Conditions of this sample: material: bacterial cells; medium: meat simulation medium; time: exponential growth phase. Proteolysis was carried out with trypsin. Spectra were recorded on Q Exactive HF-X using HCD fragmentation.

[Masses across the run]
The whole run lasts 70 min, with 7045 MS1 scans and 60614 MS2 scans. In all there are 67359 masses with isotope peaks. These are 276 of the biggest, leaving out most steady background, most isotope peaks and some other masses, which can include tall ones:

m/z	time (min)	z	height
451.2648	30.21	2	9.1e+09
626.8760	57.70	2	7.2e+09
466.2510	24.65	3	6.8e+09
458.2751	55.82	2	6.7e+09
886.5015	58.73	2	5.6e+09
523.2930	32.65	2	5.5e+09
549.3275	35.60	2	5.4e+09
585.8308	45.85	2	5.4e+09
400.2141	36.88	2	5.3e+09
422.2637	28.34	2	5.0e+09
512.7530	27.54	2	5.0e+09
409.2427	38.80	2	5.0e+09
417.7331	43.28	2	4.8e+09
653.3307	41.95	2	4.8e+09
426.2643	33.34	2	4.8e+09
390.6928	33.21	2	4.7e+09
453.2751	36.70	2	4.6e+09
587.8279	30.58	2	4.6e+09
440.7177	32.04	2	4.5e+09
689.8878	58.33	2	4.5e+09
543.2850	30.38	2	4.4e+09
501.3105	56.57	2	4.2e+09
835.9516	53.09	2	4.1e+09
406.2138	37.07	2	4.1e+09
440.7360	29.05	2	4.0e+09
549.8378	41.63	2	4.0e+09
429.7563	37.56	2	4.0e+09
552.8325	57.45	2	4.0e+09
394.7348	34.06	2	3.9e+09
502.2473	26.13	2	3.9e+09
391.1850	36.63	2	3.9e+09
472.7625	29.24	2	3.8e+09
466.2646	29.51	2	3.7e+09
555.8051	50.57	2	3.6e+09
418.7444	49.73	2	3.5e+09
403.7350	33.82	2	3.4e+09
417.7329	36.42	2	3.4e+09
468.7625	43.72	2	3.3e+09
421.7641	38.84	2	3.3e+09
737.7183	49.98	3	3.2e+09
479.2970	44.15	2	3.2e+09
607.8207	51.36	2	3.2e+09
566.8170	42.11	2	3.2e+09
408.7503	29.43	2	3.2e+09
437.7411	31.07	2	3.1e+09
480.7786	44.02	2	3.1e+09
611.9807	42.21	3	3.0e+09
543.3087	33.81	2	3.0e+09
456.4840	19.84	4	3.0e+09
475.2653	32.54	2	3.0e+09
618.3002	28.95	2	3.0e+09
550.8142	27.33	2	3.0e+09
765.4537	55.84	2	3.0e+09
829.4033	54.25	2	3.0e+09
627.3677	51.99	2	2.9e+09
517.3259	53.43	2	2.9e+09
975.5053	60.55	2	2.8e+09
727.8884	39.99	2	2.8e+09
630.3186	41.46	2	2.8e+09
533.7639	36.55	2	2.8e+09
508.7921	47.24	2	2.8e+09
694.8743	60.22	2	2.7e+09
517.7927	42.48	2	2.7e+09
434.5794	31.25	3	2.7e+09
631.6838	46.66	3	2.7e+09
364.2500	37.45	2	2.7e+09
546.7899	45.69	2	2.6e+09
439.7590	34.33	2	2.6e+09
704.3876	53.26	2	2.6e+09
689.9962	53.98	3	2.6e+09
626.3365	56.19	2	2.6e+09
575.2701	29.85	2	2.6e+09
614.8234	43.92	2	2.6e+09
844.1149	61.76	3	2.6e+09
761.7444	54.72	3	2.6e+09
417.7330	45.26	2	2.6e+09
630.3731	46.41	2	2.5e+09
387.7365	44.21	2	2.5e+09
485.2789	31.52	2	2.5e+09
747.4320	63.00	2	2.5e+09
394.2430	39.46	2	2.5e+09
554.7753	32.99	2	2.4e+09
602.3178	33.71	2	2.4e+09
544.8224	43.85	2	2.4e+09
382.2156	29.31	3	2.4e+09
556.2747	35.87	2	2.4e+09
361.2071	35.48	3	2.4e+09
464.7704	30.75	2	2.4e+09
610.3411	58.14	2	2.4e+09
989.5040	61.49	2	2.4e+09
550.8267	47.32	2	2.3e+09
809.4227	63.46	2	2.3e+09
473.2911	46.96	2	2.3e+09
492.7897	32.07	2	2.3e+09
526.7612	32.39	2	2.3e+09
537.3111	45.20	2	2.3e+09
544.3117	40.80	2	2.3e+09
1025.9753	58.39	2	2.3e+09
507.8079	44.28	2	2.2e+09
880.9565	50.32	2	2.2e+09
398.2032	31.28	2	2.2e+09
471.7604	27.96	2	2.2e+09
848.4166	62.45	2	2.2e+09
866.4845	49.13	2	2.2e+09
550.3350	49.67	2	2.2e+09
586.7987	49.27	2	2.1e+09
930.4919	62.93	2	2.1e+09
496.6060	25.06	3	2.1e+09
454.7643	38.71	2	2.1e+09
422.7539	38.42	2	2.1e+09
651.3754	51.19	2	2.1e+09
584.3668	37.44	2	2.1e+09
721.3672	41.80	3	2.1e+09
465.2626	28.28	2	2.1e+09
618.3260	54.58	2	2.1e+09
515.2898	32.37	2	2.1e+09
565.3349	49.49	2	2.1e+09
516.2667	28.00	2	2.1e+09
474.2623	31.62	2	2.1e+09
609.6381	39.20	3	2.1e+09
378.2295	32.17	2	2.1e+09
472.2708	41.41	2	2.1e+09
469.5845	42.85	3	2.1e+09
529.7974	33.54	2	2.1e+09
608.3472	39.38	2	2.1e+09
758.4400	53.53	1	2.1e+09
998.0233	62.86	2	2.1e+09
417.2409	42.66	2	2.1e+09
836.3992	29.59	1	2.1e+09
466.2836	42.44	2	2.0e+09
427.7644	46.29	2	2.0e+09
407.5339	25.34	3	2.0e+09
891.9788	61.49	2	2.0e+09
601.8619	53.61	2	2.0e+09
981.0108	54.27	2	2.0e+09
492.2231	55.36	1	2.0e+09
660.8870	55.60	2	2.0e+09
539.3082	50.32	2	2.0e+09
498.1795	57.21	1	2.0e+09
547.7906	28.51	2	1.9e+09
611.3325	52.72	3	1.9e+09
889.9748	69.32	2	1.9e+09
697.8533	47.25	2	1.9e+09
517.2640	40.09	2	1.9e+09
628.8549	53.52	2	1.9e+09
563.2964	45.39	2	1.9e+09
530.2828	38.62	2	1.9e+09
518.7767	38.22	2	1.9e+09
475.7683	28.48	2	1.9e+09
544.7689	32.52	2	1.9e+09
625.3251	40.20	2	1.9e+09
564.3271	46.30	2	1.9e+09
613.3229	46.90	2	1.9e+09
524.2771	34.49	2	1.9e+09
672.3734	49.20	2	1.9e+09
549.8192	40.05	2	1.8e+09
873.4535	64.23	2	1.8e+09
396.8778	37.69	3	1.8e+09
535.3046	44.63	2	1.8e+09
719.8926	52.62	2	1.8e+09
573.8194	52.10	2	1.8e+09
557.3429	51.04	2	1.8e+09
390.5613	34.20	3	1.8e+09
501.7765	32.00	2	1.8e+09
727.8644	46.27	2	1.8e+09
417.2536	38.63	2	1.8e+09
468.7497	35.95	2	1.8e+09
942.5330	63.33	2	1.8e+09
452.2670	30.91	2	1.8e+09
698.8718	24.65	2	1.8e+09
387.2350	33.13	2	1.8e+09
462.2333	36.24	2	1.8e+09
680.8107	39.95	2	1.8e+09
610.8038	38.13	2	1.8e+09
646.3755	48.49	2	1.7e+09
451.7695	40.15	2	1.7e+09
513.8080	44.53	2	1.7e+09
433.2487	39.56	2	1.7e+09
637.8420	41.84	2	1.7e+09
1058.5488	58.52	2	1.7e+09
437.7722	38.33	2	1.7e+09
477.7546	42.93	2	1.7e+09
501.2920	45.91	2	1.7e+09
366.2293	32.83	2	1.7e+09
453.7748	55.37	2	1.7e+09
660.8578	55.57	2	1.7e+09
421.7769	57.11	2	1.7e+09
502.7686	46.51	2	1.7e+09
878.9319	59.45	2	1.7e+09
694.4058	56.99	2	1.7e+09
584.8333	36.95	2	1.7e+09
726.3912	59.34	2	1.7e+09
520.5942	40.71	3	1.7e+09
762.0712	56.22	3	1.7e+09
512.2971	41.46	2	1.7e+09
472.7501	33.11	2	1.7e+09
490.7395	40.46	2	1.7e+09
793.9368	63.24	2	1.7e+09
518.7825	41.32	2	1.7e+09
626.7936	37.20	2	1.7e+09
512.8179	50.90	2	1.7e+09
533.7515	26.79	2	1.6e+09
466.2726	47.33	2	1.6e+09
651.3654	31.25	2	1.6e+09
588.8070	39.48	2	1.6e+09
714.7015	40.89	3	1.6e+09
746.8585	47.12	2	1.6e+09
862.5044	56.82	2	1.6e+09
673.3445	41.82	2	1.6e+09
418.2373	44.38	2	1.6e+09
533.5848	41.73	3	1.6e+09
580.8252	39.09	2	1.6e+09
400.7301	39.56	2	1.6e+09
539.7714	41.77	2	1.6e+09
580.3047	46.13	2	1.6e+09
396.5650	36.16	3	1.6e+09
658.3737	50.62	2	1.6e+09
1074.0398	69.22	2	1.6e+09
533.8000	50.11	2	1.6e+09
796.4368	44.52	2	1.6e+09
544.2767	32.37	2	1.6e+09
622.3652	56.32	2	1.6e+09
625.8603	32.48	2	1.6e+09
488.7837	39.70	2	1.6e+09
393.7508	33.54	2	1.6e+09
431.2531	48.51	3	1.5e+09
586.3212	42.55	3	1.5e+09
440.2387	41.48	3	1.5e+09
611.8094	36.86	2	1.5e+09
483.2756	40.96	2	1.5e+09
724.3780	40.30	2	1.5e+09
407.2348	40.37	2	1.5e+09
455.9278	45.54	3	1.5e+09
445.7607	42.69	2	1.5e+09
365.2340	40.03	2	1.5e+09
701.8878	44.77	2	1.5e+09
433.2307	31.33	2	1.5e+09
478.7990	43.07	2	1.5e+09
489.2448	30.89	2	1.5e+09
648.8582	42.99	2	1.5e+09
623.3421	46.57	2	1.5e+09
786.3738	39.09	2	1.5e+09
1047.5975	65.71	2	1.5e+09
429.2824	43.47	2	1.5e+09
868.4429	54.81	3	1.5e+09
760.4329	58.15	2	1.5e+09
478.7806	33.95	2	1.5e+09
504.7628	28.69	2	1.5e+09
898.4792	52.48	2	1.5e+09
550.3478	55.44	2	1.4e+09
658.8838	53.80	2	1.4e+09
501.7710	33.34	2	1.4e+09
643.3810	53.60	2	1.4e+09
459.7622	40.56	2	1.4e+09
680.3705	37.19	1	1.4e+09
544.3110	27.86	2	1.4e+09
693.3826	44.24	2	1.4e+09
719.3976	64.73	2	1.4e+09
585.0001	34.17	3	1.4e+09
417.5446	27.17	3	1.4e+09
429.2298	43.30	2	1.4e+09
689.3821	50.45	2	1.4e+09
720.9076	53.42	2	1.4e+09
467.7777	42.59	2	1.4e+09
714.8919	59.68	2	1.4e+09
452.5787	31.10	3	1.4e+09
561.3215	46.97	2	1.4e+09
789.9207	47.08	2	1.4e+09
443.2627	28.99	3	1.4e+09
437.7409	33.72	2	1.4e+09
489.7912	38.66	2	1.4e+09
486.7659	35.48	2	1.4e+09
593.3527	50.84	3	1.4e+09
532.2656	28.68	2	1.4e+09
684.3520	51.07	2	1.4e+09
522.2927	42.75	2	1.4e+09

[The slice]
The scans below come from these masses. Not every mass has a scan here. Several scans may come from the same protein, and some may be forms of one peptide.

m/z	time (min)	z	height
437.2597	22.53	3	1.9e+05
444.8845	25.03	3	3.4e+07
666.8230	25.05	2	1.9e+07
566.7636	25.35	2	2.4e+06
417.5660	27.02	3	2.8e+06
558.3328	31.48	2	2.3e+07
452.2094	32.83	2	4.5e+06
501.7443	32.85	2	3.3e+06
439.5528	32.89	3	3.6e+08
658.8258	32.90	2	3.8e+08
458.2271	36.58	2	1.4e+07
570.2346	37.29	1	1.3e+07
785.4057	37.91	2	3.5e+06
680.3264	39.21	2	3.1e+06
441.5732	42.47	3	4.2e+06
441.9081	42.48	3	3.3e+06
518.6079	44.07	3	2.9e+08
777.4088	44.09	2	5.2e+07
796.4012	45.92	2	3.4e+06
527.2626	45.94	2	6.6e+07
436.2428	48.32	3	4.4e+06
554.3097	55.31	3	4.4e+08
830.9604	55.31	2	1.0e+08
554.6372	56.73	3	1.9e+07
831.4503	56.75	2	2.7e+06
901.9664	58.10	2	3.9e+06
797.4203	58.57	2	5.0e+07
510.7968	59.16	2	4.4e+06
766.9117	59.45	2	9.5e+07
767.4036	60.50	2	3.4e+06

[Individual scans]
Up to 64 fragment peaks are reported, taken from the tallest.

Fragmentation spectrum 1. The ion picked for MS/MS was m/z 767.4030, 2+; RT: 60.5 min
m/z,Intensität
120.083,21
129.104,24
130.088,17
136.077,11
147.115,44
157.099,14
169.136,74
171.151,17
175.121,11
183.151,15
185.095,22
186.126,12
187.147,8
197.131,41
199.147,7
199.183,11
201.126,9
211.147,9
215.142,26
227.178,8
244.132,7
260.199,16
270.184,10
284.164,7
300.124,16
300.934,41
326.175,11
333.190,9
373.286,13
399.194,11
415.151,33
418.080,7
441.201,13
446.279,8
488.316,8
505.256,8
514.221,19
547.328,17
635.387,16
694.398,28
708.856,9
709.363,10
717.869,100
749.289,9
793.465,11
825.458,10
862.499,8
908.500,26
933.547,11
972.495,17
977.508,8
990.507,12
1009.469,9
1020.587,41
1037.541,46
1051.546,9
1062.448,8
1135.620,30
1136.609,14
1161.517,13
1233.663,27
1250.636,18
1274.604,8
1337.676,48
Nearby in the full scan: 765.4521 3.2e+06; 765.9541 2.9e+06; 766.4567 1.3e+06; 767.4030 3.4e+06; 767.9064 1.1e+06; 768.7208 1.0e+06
Labelled peaks: y_1 +K 147.12; y_2 +I 260.20; y_3 +L 373.29; y_4 +D 488.32; y_5 +F 635.39; y_8 +ANL 933.55; y_9 +S 1020.59; y_10 +N[Deamidated] 1135.62; y_11 +D 1250.64; y_12 +S 1337.68; y_13++ +P 717.87; b_2 +VP 197.13; b_3 +S 284.16; b_4 +D 399.19; b_5 +N[Deamidated] 514.22; b_11 1161.52; b_12 +L 1274.60; y_1-H2O 129.10; y_1-NH3 130.09; y_13-H2O++ 708.86; y_13-NH3++ 709.36; a_2 169.14; internal PS-CO 157.10; internal PS 185.10; internal LI-CO 199.18; internal LI 227.18; internal PSD 300.12; internal PSDN[Deamidated] 415.15; F immonium 120.08
Sequence: VPSDN[Deamidated]SANLFDLIK - 0.99
From: PTS system mannose-specific EIIAB component (C122C_1463, A0ABP2B7J4)

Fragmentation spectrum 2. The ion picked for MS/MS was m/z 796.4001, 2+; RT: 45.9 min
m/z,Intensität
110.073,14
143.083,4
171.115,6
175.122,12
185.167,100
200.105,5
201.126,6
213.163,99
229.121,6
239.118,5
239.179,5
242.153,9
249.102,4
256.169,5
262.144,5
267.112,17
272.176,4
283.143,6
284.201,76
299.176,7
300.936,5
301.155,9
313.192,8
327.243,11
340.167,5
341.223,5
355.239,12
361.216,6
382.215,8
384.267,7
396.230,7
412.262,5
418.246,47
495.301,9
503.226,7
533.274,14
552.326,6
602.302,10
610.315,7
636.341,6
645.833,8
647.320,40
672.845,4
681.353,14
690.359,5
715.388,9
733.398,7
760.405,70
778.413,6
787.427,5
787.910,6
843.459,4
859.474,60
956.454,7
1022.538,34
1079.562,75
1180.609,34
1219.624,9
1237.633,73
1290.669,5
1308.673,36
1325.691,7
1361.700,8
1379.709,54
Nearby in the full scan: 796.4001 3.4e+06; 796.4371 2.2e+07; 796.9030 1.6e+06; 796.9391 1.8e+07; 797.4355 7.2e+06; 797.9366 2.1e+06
Labelled peaks: y_2 +DK 262.14; y_3 +V 361.22; y_5 +FQ 636.34; y_11 1325.69; b_2 +HE 267.11; b_8 956.45; y_11-NH3 1308.67; b_2-H2O 249.10; a_2 239.12; H immonium 110.07
Sequence: HEYDQALVFQVDK - 0.90
From: YaaL family protein (C122C_1513, A0A9Q3SVG4)
Likely also present: IVAAGTGYVLNDGSVR [z=2] - y_1 175.12; b_2 213.16; b_3 284.20; b_4 355.24; b_5 412.26; y_4 418.25; y_5 533.27; y_6 647.32; b_8 733.40; y_7 760.41; y_8 859.47; y_9 1022.54; y_10 1079.56; y_11 1180.61; y_12 1237.63; y_14 1379.71

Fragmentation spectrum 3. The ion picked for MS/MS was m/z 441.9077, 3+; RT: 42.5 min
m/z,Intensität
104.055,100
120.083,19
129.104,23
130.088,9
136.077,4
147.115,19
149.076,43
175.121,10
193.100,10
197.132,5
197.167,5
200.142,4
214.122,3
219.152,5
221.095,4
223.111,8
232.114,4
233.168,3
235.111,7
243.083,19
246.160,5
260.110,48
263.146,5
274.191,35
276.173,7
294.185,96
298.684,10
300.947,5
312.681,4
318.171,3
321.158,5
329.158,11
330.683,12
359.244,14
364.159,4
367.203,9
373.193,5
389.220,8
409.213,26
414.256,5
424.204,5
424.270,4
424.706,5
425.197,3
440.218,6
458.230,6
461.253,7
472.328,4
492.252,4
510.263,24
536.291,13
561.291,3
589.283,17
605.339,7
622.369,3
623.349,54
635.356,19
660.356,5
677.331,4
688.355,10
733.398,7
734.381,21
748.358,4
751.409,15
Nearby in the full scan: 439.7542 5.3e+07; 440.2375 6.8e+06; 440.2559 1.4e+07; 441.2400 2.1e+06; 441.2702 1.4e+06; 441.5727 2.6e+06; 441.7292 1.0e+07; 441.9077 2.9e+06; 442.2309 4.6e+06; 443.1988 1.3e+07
Labelled peaks: y_1 +R 175.12; y_2 +V 274.19; y_3 +D 389.22; y_4 +F 536.29; y_5 +V 635.36; b_5 589.28; b_6 +V 688.36; a_5 561.29; a_6 660.36; M immonium 104.06; F immonium 120.08
Sequence: LRDM[Oxidation]GVVFDVR at M+1 - 0.99
From: PTS system mannose-specific EIIAB component (C122C_1463, A0ABP2B7J4)

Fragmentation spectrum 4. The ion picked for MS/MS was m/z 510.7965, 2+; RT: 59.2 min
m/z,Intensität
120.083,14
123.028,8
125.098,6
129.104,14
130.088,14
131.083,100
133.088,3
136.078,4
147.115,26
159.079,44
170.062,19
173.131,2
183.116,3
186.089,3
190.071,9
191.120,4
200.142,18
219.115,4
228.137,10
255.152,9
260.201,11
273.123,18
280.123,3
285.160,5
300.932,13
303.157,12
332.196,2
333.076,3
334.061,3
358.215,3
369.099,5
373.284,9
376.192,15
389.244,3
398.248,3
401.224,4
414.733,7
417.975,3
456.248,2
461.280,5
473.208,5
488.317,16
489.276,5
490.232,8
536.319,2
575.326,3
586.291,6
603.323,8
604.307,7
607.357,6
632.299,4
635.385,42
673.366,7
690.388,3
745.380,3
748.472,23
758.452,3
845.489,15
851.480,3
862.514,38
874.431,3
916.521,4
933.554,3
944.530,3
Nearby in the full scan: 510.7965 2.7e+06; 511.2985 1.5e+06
Compared with scan 1, this peptide measures about 513.21 Da lighter. The peaks in common include scan 1's y_1, y_2, y_3, y_4, y_5 and y_8.
Labelled peaks: y_1 +K 147.12; y_2 +I 260.20; y_3 +L 373.28; y_4 +D 488.32; y_5 +F 635.39; y_6 +L 748.47; y_7 +N 862.51; y_8 +A 933.55; b_2 +SA 159.08; b_3 +N 273.12; y_1-H2O 129.10; y_1-NH3 130.09; y_7-NH3 845.49; y_8-NH3 916.52; a_2 131.08; internal AN 186.09; internal NL-CO 200.14; internal NL 228.14; internal LFD 376.19; internal LFDL 489.28; F immonium 120.08
Sequence: SANLFDLIK - 0.99
From: PTS system mannose-specific EIIAB component (C122C_1463, A0ABP2B7J4)

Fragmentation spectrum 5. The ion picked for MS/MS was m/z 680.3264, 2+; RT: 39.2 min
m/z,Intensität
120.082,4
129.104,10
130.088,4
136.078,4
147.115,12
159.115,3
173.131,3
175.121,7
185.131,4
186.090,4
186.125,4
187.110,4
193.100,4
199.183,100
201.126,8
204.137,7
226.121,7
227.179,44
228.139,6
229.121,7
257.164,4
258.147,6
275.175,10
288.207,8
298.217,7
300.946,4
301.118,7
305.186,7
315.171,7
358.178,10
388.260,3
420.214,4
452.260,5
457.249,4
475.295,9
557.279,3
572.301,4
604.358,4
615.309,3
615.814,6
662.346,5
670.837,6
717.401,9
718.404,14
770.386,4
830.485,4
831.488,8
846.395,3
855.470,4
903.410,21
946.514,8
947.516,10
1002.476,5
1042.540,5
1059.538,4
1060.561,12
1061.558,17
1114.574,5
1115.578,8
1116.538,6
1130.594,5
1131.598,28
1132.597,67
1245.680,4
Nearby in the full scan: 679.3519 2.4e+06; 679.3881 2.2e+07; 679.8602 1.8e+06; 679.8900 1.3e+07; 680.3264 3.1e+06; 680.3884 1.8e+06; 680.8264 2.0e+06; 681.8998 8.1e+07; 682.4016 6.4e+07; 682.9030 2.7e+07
Labelled peaks: y_1 +K 147.12; y_2 +G 204.14; y_4 +SE 420.21; y_5 +H 557.28; y_8 +SMA 846.40; y_9 +G 903.41; y_10 +V 1002.48; y_12++ +LN 615.31; b_3 +[Carbamyl]-SLN 358.18; b_4 +V 457.25; y_1-H2O 129.10; y_1-NH3 130.09; y_2-H2O 186.13; y_2-NH3 187.11; y_3-H2O 315.17; b_2-H2O 226.12
Sequence: [Carbamyl]-SLNVGSMAHSEGK - 0.40 / other - 0.60
From: PTS system mannose-specific EIIAB component (C122C_1463, A0ABP2B7J4), if the peptide is right

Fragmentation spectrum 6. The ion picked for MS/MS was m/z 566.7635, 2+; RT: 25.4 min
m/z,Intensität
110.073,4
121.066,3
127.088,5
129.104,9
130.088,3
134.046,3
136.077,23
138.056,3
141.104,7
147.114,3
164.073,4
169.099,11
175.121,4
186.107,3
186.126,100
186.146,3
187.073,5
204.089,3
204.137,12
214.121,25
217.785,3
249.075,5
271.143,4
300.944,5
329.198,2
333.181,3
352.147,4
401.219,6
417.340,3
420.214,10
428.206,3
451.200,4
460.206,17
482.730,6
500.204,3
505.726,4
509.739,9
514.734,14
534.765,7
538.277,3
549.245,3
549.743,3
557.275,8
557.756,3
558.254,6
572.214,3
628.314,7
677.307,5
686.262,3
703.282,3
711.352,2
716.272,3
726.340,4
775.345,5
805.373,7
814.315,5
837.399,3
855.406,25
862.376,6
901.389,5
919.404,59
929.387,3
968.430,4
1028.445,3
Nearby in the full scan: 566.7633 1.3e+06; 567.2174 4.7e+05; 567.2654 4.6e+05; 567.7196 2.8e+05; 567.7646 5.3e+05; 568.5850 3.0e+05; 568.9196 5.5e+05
Labelled peaks: y_1 +K 147.11; y_2 +G 204.14; y_3 +E 333.18; y_4 +S 420.21; y_5 +H 557.28; y_6 +A 628.31; y_7 +M[Oxidation] 775.35; y_8 +S 862.38; y_9 +G 919.40; y_9++ 460.21; y_10++ +V 509.74; b_2 +NV 214.12; b_3 +G 271.14; b_9 929.39; y_1-H2O 129.10; y_1-NH3 130.09; y_7-CH4SO 711.35; y_9-CH4SO 855.41; y_9-H2O 901.39; y_9-CH4SO++ 428.21; y_9-H2O++ 451.20; a_2 186.13; prec-CH4SO++ 534.77; prec-H2O++ 557.76; prec-NH3++ 558.25; internal EG 187.07; H immonium 110.07
Sequence: NVGSM[Oxidation]AHSEGK - 0.99
From: PTS system mannose-specific EIIAB component (C122C_1463, A0ABP2B7J4)

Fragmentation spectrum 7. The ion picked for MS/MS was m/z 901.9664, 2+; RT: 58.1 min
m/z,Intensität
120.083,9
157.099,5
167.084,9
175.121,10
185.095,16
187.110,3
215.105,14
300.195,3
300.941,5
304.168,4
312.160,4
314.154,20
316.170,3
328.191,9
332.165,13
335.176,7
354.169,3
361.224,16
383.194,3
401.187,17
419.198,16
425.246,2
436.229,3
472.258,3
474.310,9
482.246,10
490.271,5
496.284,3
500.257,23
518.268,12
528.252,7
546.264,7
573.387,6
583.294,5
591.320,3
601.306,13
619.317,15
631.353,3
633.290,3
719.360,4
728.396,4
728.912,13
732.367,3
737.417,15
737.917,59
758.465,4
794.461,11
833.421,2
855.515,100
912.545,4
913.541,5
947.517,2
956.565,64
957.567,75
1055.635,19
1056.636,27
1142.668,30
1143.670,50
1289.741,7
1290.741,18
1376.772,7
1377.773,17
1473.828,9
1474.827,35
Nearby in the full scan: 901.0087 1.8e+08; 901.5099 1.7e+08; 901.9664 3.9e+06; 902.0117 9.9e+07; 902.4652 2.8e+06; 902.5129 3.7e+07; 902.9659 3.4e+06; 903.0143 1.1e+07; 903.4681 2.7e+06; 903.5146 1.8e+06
Labelled peaks: none
Sequence: none found

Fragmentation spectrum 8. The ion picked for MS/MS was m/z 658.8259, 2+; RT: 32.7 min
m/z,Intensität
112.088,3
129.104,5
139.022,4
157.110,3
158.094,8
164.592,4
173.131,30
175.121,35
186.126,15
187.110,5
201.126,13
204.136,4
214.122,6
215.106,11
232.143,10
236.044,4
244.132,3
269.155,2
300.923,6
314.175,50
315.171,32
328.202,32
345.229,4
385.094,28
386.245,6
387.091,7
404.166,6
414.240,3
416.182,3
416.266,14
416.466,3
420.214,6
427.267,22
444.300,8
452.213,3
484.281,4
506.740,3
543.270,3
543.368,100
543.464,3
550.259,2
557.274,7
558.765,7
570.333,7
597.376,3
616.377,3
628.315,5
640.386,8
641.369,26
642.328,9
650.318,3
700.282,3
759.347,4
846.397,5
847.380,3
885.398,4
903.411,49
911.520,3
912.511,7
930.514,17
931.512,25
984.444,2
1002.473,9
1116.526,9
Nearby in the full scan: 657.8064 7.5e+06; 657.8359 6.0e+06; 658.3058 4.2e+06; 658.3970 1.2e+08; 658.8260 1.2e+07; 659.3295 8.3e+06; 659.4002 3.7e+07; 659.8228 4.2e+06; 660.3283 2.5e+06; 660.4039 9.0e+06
Relative to scan 6, this peptide measures about 184.12 Da heavier. The peaks in common include scan 6's y_2, y_4, y_5 and y_6.
Labelled peaks: y_2 +GK 204.14; y_4 +SE 420.21; y_5 +H 557.27; y_6 +A 628.32; y_7 +M 759.35; y_8 +S 846.40; y_9 +G 903.41; y_9++ 452.21; y_10 +V 1002.47; y_11 +N 1116.53; y_11++ 558.77; b_2 +SL 201.13; b_3 +N 315.17; b_4 +V 414.24; y_1-H2O 129.10; y_2-H2O 186.13; y_2-NH3 187.11; y_9-H2O 885.40; a_2 173.13; a_4 386.25; prec-NH3++ 650.32; internal VGS 244.13
Sequence: SLNVGSMAHSEGK - 0.99
From: PTS system mannose-specific EIIAB component (C122C_1463, A0ABP2B7J4)

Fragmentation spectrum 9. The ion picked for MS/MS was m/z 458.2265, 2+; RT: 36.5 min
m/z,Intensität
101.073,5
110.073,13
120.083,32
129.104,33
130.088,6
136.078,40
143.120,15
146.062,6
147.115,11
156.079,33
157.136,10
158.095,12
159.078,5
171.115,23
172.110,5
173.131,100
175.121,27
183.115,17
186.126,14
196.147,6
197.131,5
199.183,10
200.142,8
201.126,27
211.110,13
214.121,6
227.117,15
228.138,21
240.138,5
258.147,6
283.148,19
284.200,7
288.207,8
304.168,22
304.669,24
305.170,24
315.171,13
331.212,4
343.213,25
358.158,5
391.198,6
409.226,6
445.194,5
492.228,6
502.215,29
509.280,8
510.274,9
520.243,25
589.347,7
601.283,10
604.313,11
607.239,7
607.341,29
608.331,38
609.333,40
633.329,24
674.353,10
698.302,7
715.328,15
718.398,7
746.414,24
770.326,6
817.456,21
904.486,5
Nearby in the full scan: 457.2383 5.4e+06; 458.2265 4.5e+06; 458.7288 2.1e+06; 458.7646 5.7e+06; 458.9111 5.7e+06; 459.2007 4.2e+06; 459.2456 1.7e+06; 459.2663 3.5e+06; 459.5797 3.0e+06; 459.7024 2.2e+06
Compared with scan 8, this peptide measures about 401.20 Da lighter. Shared peaks include that scan's b_2 and b_3. Moved by the same mass: scan 8's y_5 to 156.08 (y_1 here), y_6 to 227.12 (y_2 here), y_8 to 445.19 (y_4 here), y_9 to 502.22 (y_5 here), y_10 to 601.28 (y_6 here).
Labelled peaks: y_1 +H 156.08; y_2 +A 227.12; y_3 +M 358.16; y_4 +S 445.19; y_5 +G 502.22; y_6 +V 601.28; y_7 +N 715.33; b_2 +SL 201.13; b_3 +N 315.17; y_7-NH3 698.30; b_2-H2O 183.12; a_2 173.13; H immonium 110.07
Sequence: SLNVGSMAH - 0.99
From: PTS system mannose-specific EIIAB component (C122C_1463, A0ABP2B7J4)

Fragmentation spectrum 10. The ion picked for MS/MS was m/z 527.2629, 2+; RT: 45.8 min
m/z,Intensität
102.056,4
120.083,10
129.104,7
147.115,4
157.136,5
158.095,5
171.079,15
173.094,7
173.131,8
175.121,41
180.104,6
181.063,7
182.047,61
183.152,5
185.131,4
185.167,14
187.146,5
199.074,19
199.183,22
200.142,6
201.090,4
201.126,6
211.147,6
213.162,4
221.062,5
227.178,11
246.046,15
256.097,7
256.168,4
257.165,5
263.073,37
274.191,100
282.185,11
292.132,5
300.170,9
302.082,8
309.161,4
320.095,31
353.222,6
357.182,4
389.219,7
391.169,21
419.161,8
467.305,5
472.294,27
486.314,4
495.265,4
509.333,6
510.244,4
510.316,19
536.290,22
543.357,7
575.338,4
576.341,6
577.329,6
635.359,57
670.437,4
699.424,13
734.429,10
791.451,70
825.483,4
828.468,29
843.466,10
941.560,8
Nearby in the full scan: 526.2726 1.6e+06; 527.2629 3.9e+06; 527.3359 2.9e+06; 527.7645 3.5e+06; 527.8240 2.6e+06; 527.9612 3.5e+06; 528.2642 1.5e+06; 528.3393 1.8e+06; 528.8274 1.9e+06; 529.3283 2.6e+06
Labelled peaks: y_1 +R 175.12; y_2 +V 274.19; y_3 +D 389.22; y_4 +F 536.29; y_5 +V 635.36; y_6 +V 734.43; y_7 +G 791.45; b_2 +DM[Oxidation] 263.07; b_3 +G 320.10; b_4 +V 419.16; y_1-NH3 158.10; y_2-NH3 257.17; b_2-CH4SO 199.07; b_3-CH4SO 256.10; b_3-H2O 302.08; a_4 391.17; prec-CH4SO++ 495.27; internal GVV 256.17; F immonium 120.08
Sequence: DM[Oxidation]GVVFDVR - 0.99
From: PTS system mannose-specific EIIAB component (C122C_1463, A0ABP2B7J4)

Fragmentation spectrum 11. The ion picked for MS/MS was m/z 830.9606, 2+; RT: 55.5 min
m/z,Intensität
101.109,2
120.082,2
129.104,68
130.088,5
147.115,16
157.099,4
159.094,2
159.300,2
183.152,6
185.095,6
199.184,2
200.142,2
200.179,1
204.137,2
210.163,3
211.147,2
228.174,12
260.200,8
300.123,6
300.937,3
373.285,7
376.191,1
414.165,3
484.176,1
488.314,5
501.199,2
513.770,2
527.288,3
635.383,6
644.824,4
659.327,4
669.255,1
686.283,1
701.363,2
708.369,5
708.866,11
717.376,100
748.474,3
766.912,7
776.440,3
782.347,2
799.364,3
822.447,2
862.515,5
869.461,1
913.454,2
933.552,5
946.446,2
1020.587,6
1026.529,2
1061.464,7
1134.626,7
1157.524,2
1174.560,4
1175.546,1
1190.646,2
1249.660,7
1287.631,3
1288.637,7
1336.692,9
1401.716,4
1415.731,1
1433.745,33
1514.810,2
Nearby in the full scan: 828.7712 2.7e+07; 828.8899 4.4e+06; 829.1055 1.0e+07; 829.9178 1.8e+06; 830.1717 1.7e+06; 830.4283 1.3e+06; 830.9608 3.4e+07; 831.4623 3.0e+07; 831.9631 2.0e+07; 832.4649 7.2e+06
Compared with scan 4, the neutral mass is about 640.33 Da heavier. The peaks in common include that scan's y_1, y_2, y_3, y_4, y_5, y_6, y_7 and y_8. Moved by the same mass: scan 4's b_3 to 913.45 (b_9 here).
Labelled peaks: y_1 +K 147.12; y_2 +I 260.20; y_3 +L 373.29; y_4 +D 488.31; y_5 +F 635.38; y_6 +L 748.47; y_7 +N 862.52; y_8 +A 933.55; y_9 +S 1020.59; y_10 +N 1134.63; y_11 +D 1249.66; y_12 +S 1336.69; y_13 +P 1433.75; y_13++ 717.38; y_14++ +V 766.91; b_2 +KV 228.17; b_5 +PSD 527.29; b_9 913.45; b_10 +L 1026.53; b_10++ 513.77; b_12 +FD 1288.64; b_12++ 644.82; b_13 +L 1401.72; b_13++ 701.36; b_14 +I 1514.81; y_1-H2O 129.10; y_1-NH3 130.09; y_13-H2O 1415.73; y_13-H2O++ 708.37; y_13-NH3++ 708.87; b_2-H2O 210.16; b_2-NH3 211.15; a_1 101.11; a_2 200.18; prec-NH3++ 822.45; internal PS-CO 157.10; internal PS 185.10; internal PSD 300.12; internal LFD 376.19; internal PSDN 414.17; internal PSDNS 501.20; F immonium 120.08
Sequence: KVPSDNSANLFDLIK - 0.99
From: PTS system mannose-specific EIIAB component (C122C_1463, A0ABP2B7J4)

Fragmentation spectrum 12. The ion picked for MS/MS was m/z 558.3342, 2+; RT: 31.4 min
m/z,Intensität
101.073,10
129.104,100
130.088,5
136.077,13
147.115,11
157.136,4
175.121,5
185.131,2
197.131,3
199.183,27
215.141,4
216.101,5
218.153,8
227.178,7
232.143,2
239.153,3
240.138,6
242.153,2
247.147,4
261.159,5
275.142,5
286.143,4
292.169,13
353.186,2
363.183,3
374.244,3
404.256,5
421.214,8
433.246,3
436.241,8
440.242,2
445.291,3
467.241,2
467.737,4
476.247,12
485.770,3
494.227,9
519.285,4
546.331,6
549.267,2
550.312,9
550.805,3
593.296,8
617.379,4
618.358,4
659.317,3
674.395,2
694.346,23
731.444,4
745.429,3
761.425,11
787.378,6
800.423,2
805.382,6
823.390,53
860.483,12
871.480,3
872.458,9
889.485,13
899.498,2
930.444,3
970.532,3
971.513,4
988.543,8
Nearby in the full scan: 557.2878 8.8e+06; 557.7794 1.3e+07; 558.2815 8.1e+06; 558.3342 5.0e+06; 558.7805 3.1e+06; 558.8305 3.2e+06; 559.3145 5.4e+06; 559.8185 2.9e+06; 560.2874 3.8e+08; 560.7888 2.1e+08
Labelled peaks: y_1 +K 147.12; y_2 +N 261.16; y_3 +L 374.24; y_5 +TA 546.33; y_6 +Q 674.40; y_7 +S 761.43; y_8 +Q 889.49; b_2 +LI 227.18; y_1-H2O 129.10; y_1-NH3 130.09; y_8-H2O 871.48; y_8-NH3 872.46; y_8-H2O++ 436.24; a_2 199.18; Q immonium 101.07
Sequence: LIQSQTALNK - 0.99
From: YaaL family protein (C122C_1513, A0A9Q3SVG4)
Likely also present: YKETVMMGR [z=2] - y_1 175.12; y_2 232.14; b_2 292.17; y_3 363.18; b_3 421.21; y_4 494.23; y_5 593.30; y_6 694.35; y_7 823.39

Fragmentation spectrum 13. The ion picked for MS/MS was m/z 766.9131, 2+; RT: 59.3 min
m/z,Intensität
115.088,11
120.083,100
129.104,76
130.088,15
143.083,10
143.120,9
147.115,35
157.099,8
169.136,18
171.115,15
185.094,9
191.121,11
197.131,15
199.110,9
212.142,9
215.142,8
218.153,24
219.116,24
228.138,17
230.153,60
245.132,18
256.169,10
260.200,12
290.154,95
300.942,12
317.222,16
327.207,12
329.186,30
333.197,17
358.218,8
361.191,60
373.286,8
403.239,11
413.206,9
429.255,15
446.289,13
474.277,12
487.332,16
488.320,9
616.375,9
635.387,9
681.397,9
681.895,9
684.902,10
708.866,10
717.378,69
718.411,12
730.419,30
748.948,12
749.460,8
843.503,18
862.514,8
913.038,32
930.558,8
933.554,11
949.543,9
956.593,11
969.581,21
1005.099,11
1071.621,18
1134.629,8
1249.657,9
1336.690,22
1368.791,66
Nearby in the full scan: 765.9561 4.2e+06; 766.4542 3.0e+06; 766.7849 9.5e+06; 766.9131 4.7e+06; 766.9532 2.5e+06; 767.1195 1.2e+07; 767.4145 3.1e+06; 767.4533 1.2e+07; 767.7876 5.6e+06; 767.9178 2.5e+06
Relative to scan 1, this peptide measures about 0.98 Da lighter. The peaks in common include that scan's b_2, y_1, y_2, y_3, y_5 and y_8. Shifted by that mass, divided by the ion's charge: that scan's y_10 to 1134.63, y_11 to 1249.66, y_12 to 1336.69, y_13++ to 717.38.
Labelled peaks: y_1 +K 147.12; y_2 +I 260.20; y_3 +L 373.29; y_5 +FD 635.39; y_7 +NL 862.51; y_8 +A 933.55; y_10 +NS 1134.63; y_11 +D 1249.66; y_12 +S 1336.69; y_13++ +P 717.38; b_2 +VP 197.13; y_1-H2O 129.10; y_1-NH3 130.09; y_13-NH3++ 708.87; a_2 169.14; a_3 256.17; F immonium 120.08
Sequence: VPSDNSANLFDLIK - 0.99
From: PTS system mannose-specific EIIAB component (C122C_1463, A0ABP2B7J4)

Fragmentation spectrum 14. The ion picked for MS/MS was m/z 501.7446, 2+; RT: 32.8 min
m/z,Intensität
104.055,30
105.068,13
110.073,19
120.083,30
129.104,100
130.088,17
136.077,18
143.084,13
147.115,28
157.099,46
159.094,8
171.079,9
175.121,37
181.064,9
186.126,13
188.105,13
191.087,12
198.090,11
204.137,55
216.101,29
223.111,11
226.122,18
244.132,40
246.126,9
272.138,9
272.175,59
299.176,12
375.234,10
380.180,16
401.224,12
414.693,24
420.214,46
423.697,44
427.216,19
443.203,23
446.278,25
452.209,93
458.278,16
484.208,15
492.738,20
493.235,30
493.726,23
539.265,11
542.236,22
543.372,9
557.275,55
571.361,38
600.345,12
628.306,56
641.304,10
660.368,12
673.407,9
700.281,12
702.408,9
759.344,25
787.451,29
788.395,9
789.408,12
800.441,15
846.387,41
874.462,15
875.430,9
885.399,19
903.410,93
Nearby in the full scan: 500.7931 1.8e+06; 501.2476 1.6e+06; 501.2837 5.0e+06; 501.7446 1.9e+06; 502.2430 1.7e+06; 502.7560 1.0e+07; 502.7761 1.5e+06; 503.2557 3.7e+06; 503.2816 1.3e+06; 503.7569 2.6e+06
Against scan 8, the neutral mass is about 314.16 Da lighter. Recurring here: that scan's y_2, y_4, y_5, y_8, y_9 and y_9++.
Labelled peaks: y_1 +K 147.12; y_2 +G 204.14; y_4 +SE 420.21; y_5 +H 557.28; y_7++ +MA 380.18; y_8 +S 846.39; y_8++ 423.70; y_9 +G 903.41; y_9++ 452.21; b_2 +VG 157.10; b_3 +S 244.13; y_1-NH3 130.09; y_2-H2O 186.13; y_5-H2O 539.27; y_8-H2O++ 414.69; y_9-H2O 885.40; y_9-H2O++ 443.20; b_3-H2O 226.12; a_2 129.10; prec-H2O++ 492.74; prec-NH3++ 493.24; M immonium 104.06; H immonium 110.07
Sequence: VGSMAHSEGK - 0.99
From: PTS system mannose-specific EIIAB component (C122C_1463, A0ABP2B7J4)

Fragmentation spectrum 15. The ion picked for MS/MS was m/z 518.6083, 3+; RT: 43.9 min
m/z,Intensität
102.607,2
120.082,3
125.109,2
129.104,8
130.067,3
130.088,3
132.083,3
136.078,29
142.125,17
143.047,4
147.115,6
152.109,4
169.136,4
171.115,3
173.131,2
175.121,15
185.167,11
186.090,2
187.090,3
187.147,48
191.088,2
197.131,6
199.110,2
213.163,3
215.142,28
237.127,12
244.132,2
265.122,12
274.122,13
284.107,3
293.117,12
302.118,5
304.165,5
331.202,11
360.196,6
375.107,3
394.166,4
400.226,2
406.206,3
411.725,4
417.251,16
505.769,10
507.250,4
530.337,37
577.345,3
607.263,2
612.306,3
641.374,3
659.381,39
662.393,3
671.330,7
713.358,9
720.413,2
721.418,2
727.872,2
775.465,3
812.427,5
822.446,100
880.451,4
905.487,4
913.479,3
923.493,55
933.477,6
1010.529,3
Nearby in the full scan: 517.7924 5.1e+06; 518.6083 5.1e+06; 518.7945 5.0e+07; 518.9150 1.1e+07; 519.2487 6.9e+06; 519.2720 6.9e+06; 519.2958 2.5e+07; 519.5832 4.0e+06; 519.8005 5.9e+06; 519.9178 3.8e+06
Labelled peaks: y_1 +K 147.12; y_8 880.45; y_12++ 671.33; y_13++ +L 727.87; b_2 +VL 213.16; y_1-H2O 129.10; y_1-NH3 130.09; y_2-NH3++ 130.07; y_3-NH3 406.21; a_2 185.17; F immonium 120.08
Sequence: VLSMDKTDVAAFEK - 0.90
From: PTS system mannose-specific EIIAB component (C122C_1463, A0ABP2B7J4)
Likely also present: ITYEIIER [z=2] - y_1 175.12; b_2 215.14; y_2 304.17; y_3 417.25; b_4 507.25; y_4 530.34; y_5 659.38; y_6 822.45; y_7 923.49

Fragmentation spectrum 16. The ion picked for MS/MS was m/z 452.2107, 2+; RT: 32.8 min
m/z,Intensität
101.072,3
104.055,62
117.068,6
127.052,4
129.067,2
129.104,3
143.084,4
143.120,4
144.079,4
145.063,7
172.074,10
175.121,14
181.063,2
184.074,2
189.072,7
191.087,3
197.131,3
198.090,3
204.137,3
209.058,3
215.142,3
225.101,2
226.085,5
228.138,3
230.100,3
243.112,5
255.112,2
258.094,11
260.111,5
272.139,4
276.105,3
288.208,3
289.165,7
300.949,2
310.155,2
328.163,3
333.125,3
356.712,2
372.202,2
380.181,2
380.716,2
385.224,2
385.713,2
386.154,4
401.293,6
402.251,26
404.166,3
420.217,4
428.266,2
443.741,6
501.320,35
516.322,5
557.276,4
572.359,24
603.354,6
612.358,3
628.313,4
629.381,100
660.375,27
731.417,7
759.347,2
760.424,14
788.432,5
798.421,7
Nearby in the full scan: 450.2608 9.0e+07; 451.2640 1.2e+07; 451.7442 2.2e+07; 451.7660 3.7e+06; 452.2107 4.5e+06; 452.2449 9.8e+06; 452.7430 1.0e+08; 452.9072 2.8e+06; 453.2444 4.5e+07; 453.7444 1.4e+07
Against scan 14, the neutral mass is about 99.07 Da lighter. The two peak together, so the shorter may have broken off the longer in the ion source. The peaks in common include scan 14's y_2, y_4, y_5 and y_7++. Moved by the same mass: scan 14's b_3 to 145.06 (b_2 here).
Labelled peaks: y_2 +GK 204.14; y_4 +SE 420.22; y_5 +H 557.28; y_6 +A 628.31; y_7 +M 759.35; y_7++ 380.18; b_2 +GS 145.06; b_3 +M 276.11; y_1-H2O 129.10; b_2-H2O 127.05; b_3-H2O 258.09; a_2 117.07; M immonium 104.06
Sequence: GSMAHSEGK - 0.65 / other - 0.35
From: PTS system mannose-specific EIIAB component (C122C_1463, A0ABP2B7J4), if the peptide is right

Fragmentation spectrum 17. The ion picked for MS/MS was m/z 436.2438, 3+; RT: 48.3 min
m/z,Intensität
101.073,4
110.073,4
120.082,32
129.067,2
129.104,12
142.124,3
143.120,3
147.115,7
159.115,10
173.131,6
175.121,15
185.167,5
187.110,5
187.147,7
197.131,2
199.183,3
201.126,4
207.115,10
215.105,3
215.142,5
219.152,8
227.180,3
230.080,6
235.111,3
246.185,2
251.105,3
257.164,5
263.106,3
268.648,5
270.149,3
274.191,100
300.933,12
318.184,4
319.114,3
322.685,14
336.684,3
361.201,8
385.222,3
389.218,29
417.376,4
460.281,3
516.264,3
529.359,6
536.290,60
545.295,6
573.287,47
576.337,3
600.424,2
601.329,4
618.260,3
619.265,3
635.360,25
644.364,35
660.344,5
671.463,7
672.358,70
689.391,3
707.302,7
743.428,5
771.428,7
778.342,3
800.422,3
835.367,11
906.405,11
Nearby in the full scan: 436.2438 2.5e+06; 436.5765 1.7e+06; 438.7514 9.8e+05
Compared with scan 10, this peptide measures about 253.20 Da heavier. Recurring here: that scan's y_1, y_2, y_3, y_4 and y_5. Moved by the same mass: that scan's b_2 to 516.26 (b_4 here), b_3 to 573.29 (b_5 here), b_4 to 672.36 (b_6 here).
Labelled peaks: y_1 +R 175.12; y_2 +V 274.19; y_3 +D 389.22; y_4 +F 536.29; y_4++ 268.65; y_5 +V 635.36; y_5++ 318.18; b_3 +LRD 385.22; b_4 +M 516.26; b_5 +G 573.29; b_6 +V 672.36; b_6++ 336.68; b_7 +V 771.43; y_2-NH3 257.16; a_5 545.30; a_6 644.36; a_7 743.43; internal DV-CO 187.11; internal DV 215.11; internal FD-CO 235.11; internal FD 263.11; F immonium 120.08
Sequence: LRDMGVVFDVR - 0.99
From: PTS system mannose-specific EIIAB component (C122C_1463, A0ABP2B7J4)

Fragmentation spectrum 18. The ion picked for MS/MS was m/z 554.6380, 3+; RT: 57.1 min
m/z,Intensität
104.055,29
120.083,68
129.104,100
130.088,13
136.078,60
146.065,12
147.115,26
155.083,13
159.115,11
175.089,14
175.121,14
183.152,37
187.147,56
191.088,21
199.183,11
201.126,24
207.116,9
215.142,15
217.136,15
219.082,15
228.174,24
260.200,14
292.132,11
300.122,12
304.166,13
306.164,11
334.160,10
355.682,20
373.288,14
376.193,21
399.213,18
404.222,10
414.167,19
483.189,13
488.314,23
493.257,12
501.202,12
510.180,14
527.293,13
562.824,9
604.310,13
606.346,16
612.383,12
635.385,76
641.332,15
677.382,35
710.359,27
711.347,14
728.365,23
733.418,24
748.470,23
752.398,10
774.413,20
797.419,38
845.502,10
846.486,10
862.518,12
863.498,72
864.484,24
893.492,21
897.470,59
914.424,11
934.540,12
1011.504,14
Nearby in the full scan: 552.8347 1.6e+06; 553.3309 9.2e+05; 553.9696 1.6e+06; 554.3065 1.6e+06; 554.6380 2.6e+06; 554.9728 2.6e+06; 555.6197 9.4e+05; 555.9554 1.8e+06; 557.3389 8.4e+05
Compared with scan 11, this peptide measures about 0.99 Da heavier. The peaks in common include scan 11's b_2, b_5, y_1, y_2, y_3, y_4, y_5 and y_6. Shifted by that mass: that scan's y_7 to 863.50, y_8 to 934.54.
Labelled peaks: y_1 +K 147.12; y_2 +I 260.20; y_3 +L 373.29; y_3++ 187.15; y_4 +D 488.31; y_5 +F 635.39; y_6 +L 748.47; y_7 +N[Deamidated] 863.50; y_8 +A 934.54; b_2 +KV 228.17; b_5 +PSD 527.29; b_6 +N 641.33; b_7 +S 728.37; y_1-H2O 129.10; y_1-NH3 130.09; b_7-H2O 710.36; b_7-NH3 711.35; b_7-H2O++ 355.68; internal PSD 300.12; internal N[Deamidated]LF 376.19; internal PSDN 414.17; internal PSDNS 501.20; F immonium 120.08
Sequence: KVPSDNSAN[Deamidated]LFDLIK - 0.98
From: PTS system mannose-specific EIIAB component (C122C_1463, A0ABP2B7J4)

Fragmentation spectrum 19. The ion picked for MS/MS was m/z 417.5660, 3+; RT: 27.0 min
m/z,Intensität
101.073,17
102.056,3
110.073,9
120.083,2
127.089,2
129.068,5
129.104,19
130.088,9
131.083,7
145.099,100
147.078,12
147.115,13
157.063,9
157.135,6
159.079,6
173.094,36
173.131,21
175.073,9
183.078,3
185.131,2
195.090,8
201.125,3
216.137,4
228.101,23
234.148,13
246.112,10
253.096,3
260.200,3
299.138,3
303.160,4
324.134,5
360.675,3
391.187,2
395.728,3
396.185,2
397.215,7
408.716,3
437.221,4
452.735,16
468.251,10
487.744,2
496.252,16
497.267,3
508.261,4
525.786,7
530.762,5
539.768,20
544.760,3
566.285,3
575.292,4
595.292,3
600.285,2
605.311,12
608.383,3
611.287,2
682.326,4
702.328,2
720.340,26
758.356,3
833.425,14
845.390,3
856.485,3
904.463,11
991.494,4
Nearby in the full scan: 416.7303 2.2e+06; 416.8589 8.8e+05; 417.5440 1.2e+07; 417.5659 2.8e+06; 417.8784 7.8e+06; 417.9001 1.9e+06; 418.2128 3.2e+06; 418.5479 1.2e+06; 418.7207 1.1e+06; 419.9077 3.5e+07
Labelled peaks: y_1 +K 147.12; y_2 +L 260.20; y_7 856.49; y_8++ +H 497.27; y_9++ +G 525.79; b_2 +TV 201.13; b_9 991.49; b_9++ 496.25; y_1-H2O 129.10; y_1-NH3 130.09; b_9-NH3++ 487.74; a_2 173.13; Q immonium 101.07; H immonium 110.07
Sequence: TVGHMQTHVLK - 0.99
From: YaaL family protein (C122C_1513, A0A9Q3SVG4)
Likely also present: TASSAIDHAYSK [z=3] - b_2 173.09; y_2 234.15; y_3 397.22; y_4 468.25; y_5 605.31; y_6 720.34; y_7 833.43; y_8 904.46

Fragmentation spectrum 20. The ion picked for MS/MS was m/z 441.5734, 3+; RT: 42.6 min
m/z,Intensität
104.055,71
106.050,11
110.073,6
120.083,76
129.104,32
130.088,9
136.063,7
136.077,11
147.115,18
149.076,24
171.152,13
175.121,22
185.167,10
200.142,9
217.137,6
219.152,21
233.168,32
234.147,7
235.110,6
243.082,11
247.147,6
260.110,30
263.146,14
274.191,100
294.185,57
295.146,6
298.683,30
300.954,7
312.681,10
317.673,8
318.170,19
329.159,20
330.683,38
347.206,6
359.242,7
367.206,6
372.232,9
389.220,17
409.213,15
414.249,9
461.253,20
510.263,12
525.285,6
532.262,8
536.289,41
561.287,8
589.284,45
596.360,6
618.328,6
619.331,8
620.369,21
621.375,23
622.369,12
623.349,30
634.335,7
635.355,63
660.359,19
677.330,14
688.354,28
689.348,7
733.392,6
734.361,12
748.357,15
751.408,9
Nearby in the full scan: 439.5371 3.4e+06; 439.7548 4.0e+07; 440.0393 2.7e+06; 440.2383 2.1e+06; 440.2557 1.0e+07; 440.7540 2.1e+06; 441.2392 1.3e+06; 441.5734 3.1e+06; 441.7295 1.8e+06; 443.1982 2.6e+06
Against scan 17, this peptide measures about 15.99 Da heavier. The peaks in common include scan 17's y_1, y_2, y_3, y_4 and y_5. Moved by the same mass: that scan's b_4 to 532.26, b_5 to 589.28, b_6 to 688.35.
Labelled peaks: y_1 +R 175.12; y_2 +V 274.19; y_3 +D 389.22; y_4 +F 536.29; y_5 +V 635.36; b_4 532.26; b_5 +G 589.28; b_5++ 295.15; b_6 +V 688.35; y_5-NH3 618.33; b_5-CH4SO 525.29; a_5 561.29; a_6 660.36; M immonium 104.06; F immonium 120.08
Sequence: LRDM[Oxidation]GVVFDVR - 0.99
From: PTS system mannose-specific EIIAB component (C122C_1463, A0ABP2B7J4)

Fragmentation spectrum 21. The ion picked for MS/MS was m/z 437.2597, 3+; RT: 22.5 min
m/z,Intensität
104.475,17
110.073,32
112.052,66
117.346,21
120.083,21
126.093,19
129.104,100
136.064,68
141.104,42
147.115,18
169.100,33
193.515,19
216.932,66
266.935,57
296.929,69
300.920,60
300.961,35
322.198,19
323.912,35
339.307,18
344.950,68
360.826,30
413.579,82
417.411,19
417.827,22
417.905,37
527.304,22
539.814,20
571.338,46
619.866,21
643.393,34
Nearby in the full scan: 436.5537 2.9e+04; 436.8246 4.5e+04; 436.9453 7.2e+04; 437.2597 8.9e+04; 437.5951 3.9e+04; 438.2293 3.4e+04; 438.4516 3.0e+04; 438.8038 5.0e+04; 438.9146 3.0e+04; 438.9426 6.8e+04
Labelled peaks: none
Sequence: unidentified

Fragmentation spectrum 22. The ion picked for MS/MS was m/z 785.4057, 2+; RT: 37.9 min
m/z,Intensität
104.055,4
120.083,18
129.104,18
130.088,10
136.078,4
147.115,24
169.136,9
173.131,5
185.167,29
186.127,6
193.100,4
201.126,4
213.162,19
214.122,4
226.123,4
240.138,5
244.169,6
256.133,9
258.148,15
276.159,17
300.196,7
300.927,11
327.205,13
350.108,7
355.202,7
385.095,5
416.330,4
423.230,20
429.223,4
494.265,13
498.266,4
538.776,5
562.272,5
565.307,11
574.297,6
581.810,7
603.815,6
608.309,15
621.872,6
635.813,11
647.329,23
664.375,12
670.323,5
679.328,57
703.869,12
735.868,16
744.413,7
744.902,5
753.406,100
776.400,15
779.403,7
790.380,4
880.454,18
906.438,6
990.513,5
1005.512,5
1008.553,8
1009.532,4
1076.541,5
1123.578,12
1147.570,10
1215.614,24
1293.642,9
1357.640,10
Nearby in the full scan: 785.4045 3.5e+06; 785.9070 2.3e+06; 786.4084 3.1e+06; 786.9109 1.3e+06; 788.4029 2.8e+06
Compared with scan 15, the neutral mass is about 15.99 Da heavier. The peaks in common include scan 15's b_2, y_1 and y_8. Shifted by that mass, divided by the ion's charge: that scan's y_12++ to 679.33, y_13++ to 735.87.
Labelled peaks: y_1 +K 147.12; y_2 +E 276.16; y_3 +F 423.23; y_4 +A 494.27; y_5 +A 565.31; y_6 +V 664.38; y_7 +D 779.40; y_8 +T 880.45; y_9 +K 1008.55; y_10 +D 1123.58; y_11++ +M[Oxidation] 635.81; y_12 +S 1357.64; y_12++ 679.33; y_13++ +L 735.87; b_2 +VL 213.16; b_3 +S 300.20; b_8 906.44; b_9 +V 1005.51; b_10 +A 1076.54; b_10++ 538.78; b_11++ +A 574.30; y_1-H2O 129.10; y_1-NH3 130.09; y_2-H2O 258.15; y_11-CH4SO++ 603.82; y_12-CH4SO 1293.64; y_12-CH4SO++ 647.33; y_12-H2O++ 670.32; y_13-CH4SO++ 703.87; b_4-H2O 429.22; b_5-CH4SO 498.27; a_2 185.17; prec-CH4SO++ 753.41; prec-H2O++ 776.40; internal LS-CO 173.13; internal LS 201.13; internal SM[Oxidation]D 350.11; M immonium 104.06; F immonium 120.08
Sequence: VLSM[Oxidation]DKTDVAAFEK - 0.99
From: PTS system mannose-specific EIIAB component (C122C_1463, A0ABP2B7J4)
Likely also present: TGPVPQTVEGAESAAR [z=2] - b_3 256.13; b_4 355.20; y_8 790.38; y_12 1215.61

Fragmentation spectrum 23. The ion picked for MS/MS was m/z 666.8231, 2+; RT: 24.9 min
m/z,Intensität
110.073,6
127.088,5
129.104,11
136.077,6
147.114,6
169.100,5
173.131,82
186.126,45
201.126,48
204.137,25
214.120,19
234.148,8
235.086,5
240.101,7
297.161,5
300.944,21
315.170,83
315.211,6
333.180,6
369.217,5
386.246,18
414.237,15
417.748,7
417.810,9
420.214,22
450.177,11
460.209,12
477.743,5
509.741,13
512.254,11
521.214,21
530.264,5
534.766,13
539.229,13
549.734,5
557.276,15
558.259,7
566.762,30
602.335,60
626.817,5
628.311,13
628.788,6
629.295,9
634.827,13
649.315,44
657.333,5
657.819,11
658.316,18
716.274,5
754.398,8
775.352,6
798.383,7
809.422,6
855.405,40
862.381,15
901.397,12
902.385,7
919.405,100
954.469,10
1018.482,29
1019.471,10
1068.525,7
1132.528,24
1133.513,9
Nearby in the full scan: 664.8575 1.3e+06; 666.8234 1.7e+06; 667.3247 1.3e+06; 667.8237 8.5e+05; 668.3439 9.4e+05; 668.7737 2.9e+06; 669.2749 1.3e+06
Compared with scan 8, the neutral mass is about 15.99 Da heavier. The peaks in common include scan 8's b_2, b_3, b_4, y_2, y_4, y_5 and y_6. Moved by the same mass, divided by the ion's charge: that scan's y_7 to 775.35, y_8 to 862.38, y_9 to 919.41, y_9++ to 460.21, y_10 to 1018.48.
Labelled peaks: y_1 +K 147.11; y_2 +G 204.14; y_3 +E 333.18; y_4 +S 420.21; y_5 +H 557.28; y_6 +A 628.31; y_7 +M[Oxidation] 775.35; y_8 +S 862.38; y_9 +G 919.41; y_9++ 460.21; y_10 +V 1018.48; y_10++ 509.74; y_11 +N 1132.53; y_11++ 566.76; b_2 +SL 201.13; b_3 +N 315.17; b_4 +V 414.24; y_1-H2O 129.10; y_2-H2O 186.13; y_8-CH4SO 798.38; y_9-CH4SO 855.41; y_9-H2O 901.40; y_9-NH3 902.39; y_10-CH4SO++ 477.74; y_11-CH4SO 1068.53; y_11-CH4SO++ 534.77; y_11-NH3++ 558.26; b_3-H2O 297.16; a_2 173.13; a_4 386.25; prec-CH4SO++ 634.83; prec-H2O++ 657.82; prec-NH3++ 658.32; internal NV 214.12; H immonium 110.07
Sequence: SLNVGSM[Oxidation]AHSEGK - 0.99
From: PTS system mannose-specific EIIAB component (C122C_1463, A0ABP2B7J4)

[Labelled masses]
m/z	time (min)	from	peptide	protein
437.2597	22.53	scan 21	not assigned	-
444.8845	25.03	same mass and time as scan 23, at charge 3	SLNVGSM[Oxidation]AHSEGK	PTS system mannose-specific EIIAB component (A0ABP2B7J4)
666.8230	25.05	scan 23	SLNVGSM[Oxidation]AHSEGK	PTS system mannose-specific EIIAB component (A0ABP2B7J4)
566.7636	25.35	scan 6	NVGSM[Oxidation]AHSEGK	PTS system mannose-specific EIIAB component (A0ABP2B7J4)
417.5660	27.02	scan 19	TVGHMQTHVLK	YaaL family protein (A0A9Q3SVG4)
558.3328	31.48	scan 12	LIQSQTALNK	YaaL family protein (A0A9Q3SVG4)
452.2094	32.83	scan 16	GSMAHSEGK (uncertain)	PTS system mannose-specific EIIAB component (A0ABP2B7J4), if the peptide is right
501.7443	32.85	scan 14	VGSMAHSEGK	PTS system mannose-specific EIIAB component (A0ABP2B7J4)
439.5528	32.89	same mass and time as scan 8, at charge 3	SLNVGSMAHSEGK	PTS system mannose-specific EIIAB component (A0ABP2B7J4)
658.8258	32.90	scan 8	SLNVGSMAHSEGK	PTS system mannose-specific EIIAB component (A0ABP2B7J4)
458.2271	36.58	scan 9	SLNVGSMAH	PTS system mannose-specific EIIAB component (A0ABP2B7J4)
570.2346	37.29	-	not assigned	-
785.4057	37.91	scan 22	VLSM[Oxidation]DKTDVAAFEK	PTS system mannose-specific EIIAB component (A0ABP2B7J4)
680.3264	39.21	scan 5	[Carbamyl]-SLNVGSMAHSEGK (only a guess)	PTS system mannose-specific EIIAB component (A0ABP2B7J4), if the peptide is right
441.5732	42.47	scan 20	LRDM[Oxidation]GVVFDVR	PTS system mannose-specific EIIAB component (A0ABP2B7J4)
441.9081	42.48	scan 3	LRDM[Oxidation]GVVFDVR at M+1	PTS system mannose-specific EIIAB component (A0ABP2B7J4)
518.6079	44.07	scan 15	VLSMDKTDVAAFEK	PTS system mannose-specific EIIAB component (A0ABP2B7J4)
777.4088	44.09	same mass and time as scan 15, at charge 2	VLSMDKTDVAAFEK	PTS system mannose-specific EIIAB component (A0ABP2B7J4)
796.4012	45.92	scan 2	HEYDQALVFQVDK	YaaL family protein (A0A9Q3SVG4)
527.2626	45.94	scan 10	DM[Oxidation]GVVFDVR	PTS system mannose-specific EIIAB component (A0ABP2B7J4)
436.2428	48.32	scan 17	LRDMGVVFDVR	PTS system mannose-specific EIIAB component (A0ABP2B7J4)
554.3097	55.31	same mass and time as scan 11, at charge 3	KVPSDNSANLFDLIK	PTS system mannose-specific EIIAB component (A0ABP2B7J4)
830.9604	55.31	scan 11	KVPSDNSANLFDLIK	PTS system mannose-specific EIIAB component (A0ABP2B7J4)
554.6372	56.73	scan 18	KVPSDNSAN[Deamidated]LFDLIK	PTS system mannose-specific EIIAB component (A0ABP2B7J4)
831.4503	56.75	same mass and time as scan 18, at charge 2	KVPSDNSAN[Deamidated]LFDLIK	PTS system mannose-specific EIIAB component (A0ABP2B7J4)
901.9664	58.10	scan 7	not assigned	-
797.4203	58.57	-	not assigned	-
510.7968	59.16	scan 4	SANLFDLIK	PTS system mannose-specific EIIAB component (A0ABP2B7J4)
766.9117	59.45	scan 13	VPSDNSANLFDLIK	PTS system mannose-specific EIIAB component (A0ABP2B7J4)
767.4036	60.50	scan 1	VPSDN[Deamidated]SANLFDLIK	PTS system mannose-specific EIIAB component (A0ABP2B7J4)

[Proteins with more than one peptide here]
- Scans 1, 3, 4, 6, 8, 9, 10, 11, 13, 14, 15, 17, 18, 20, 22 and 23: 10 peptides of PTS system mannose-specific EIIAB component (C122C_1463, A0ABP2B7J4). These scans cover residues 254-266 and 272-311 of its 316 residues. Scans 5 and 16 may belong here too.
- Scans 2, 12 and 19: 3 peptides of YaaL family protein (C122C_1513, A0A9Q3SVG4). These scans cover residues 12-24, 48-57 and 72-82 of its 88 residues.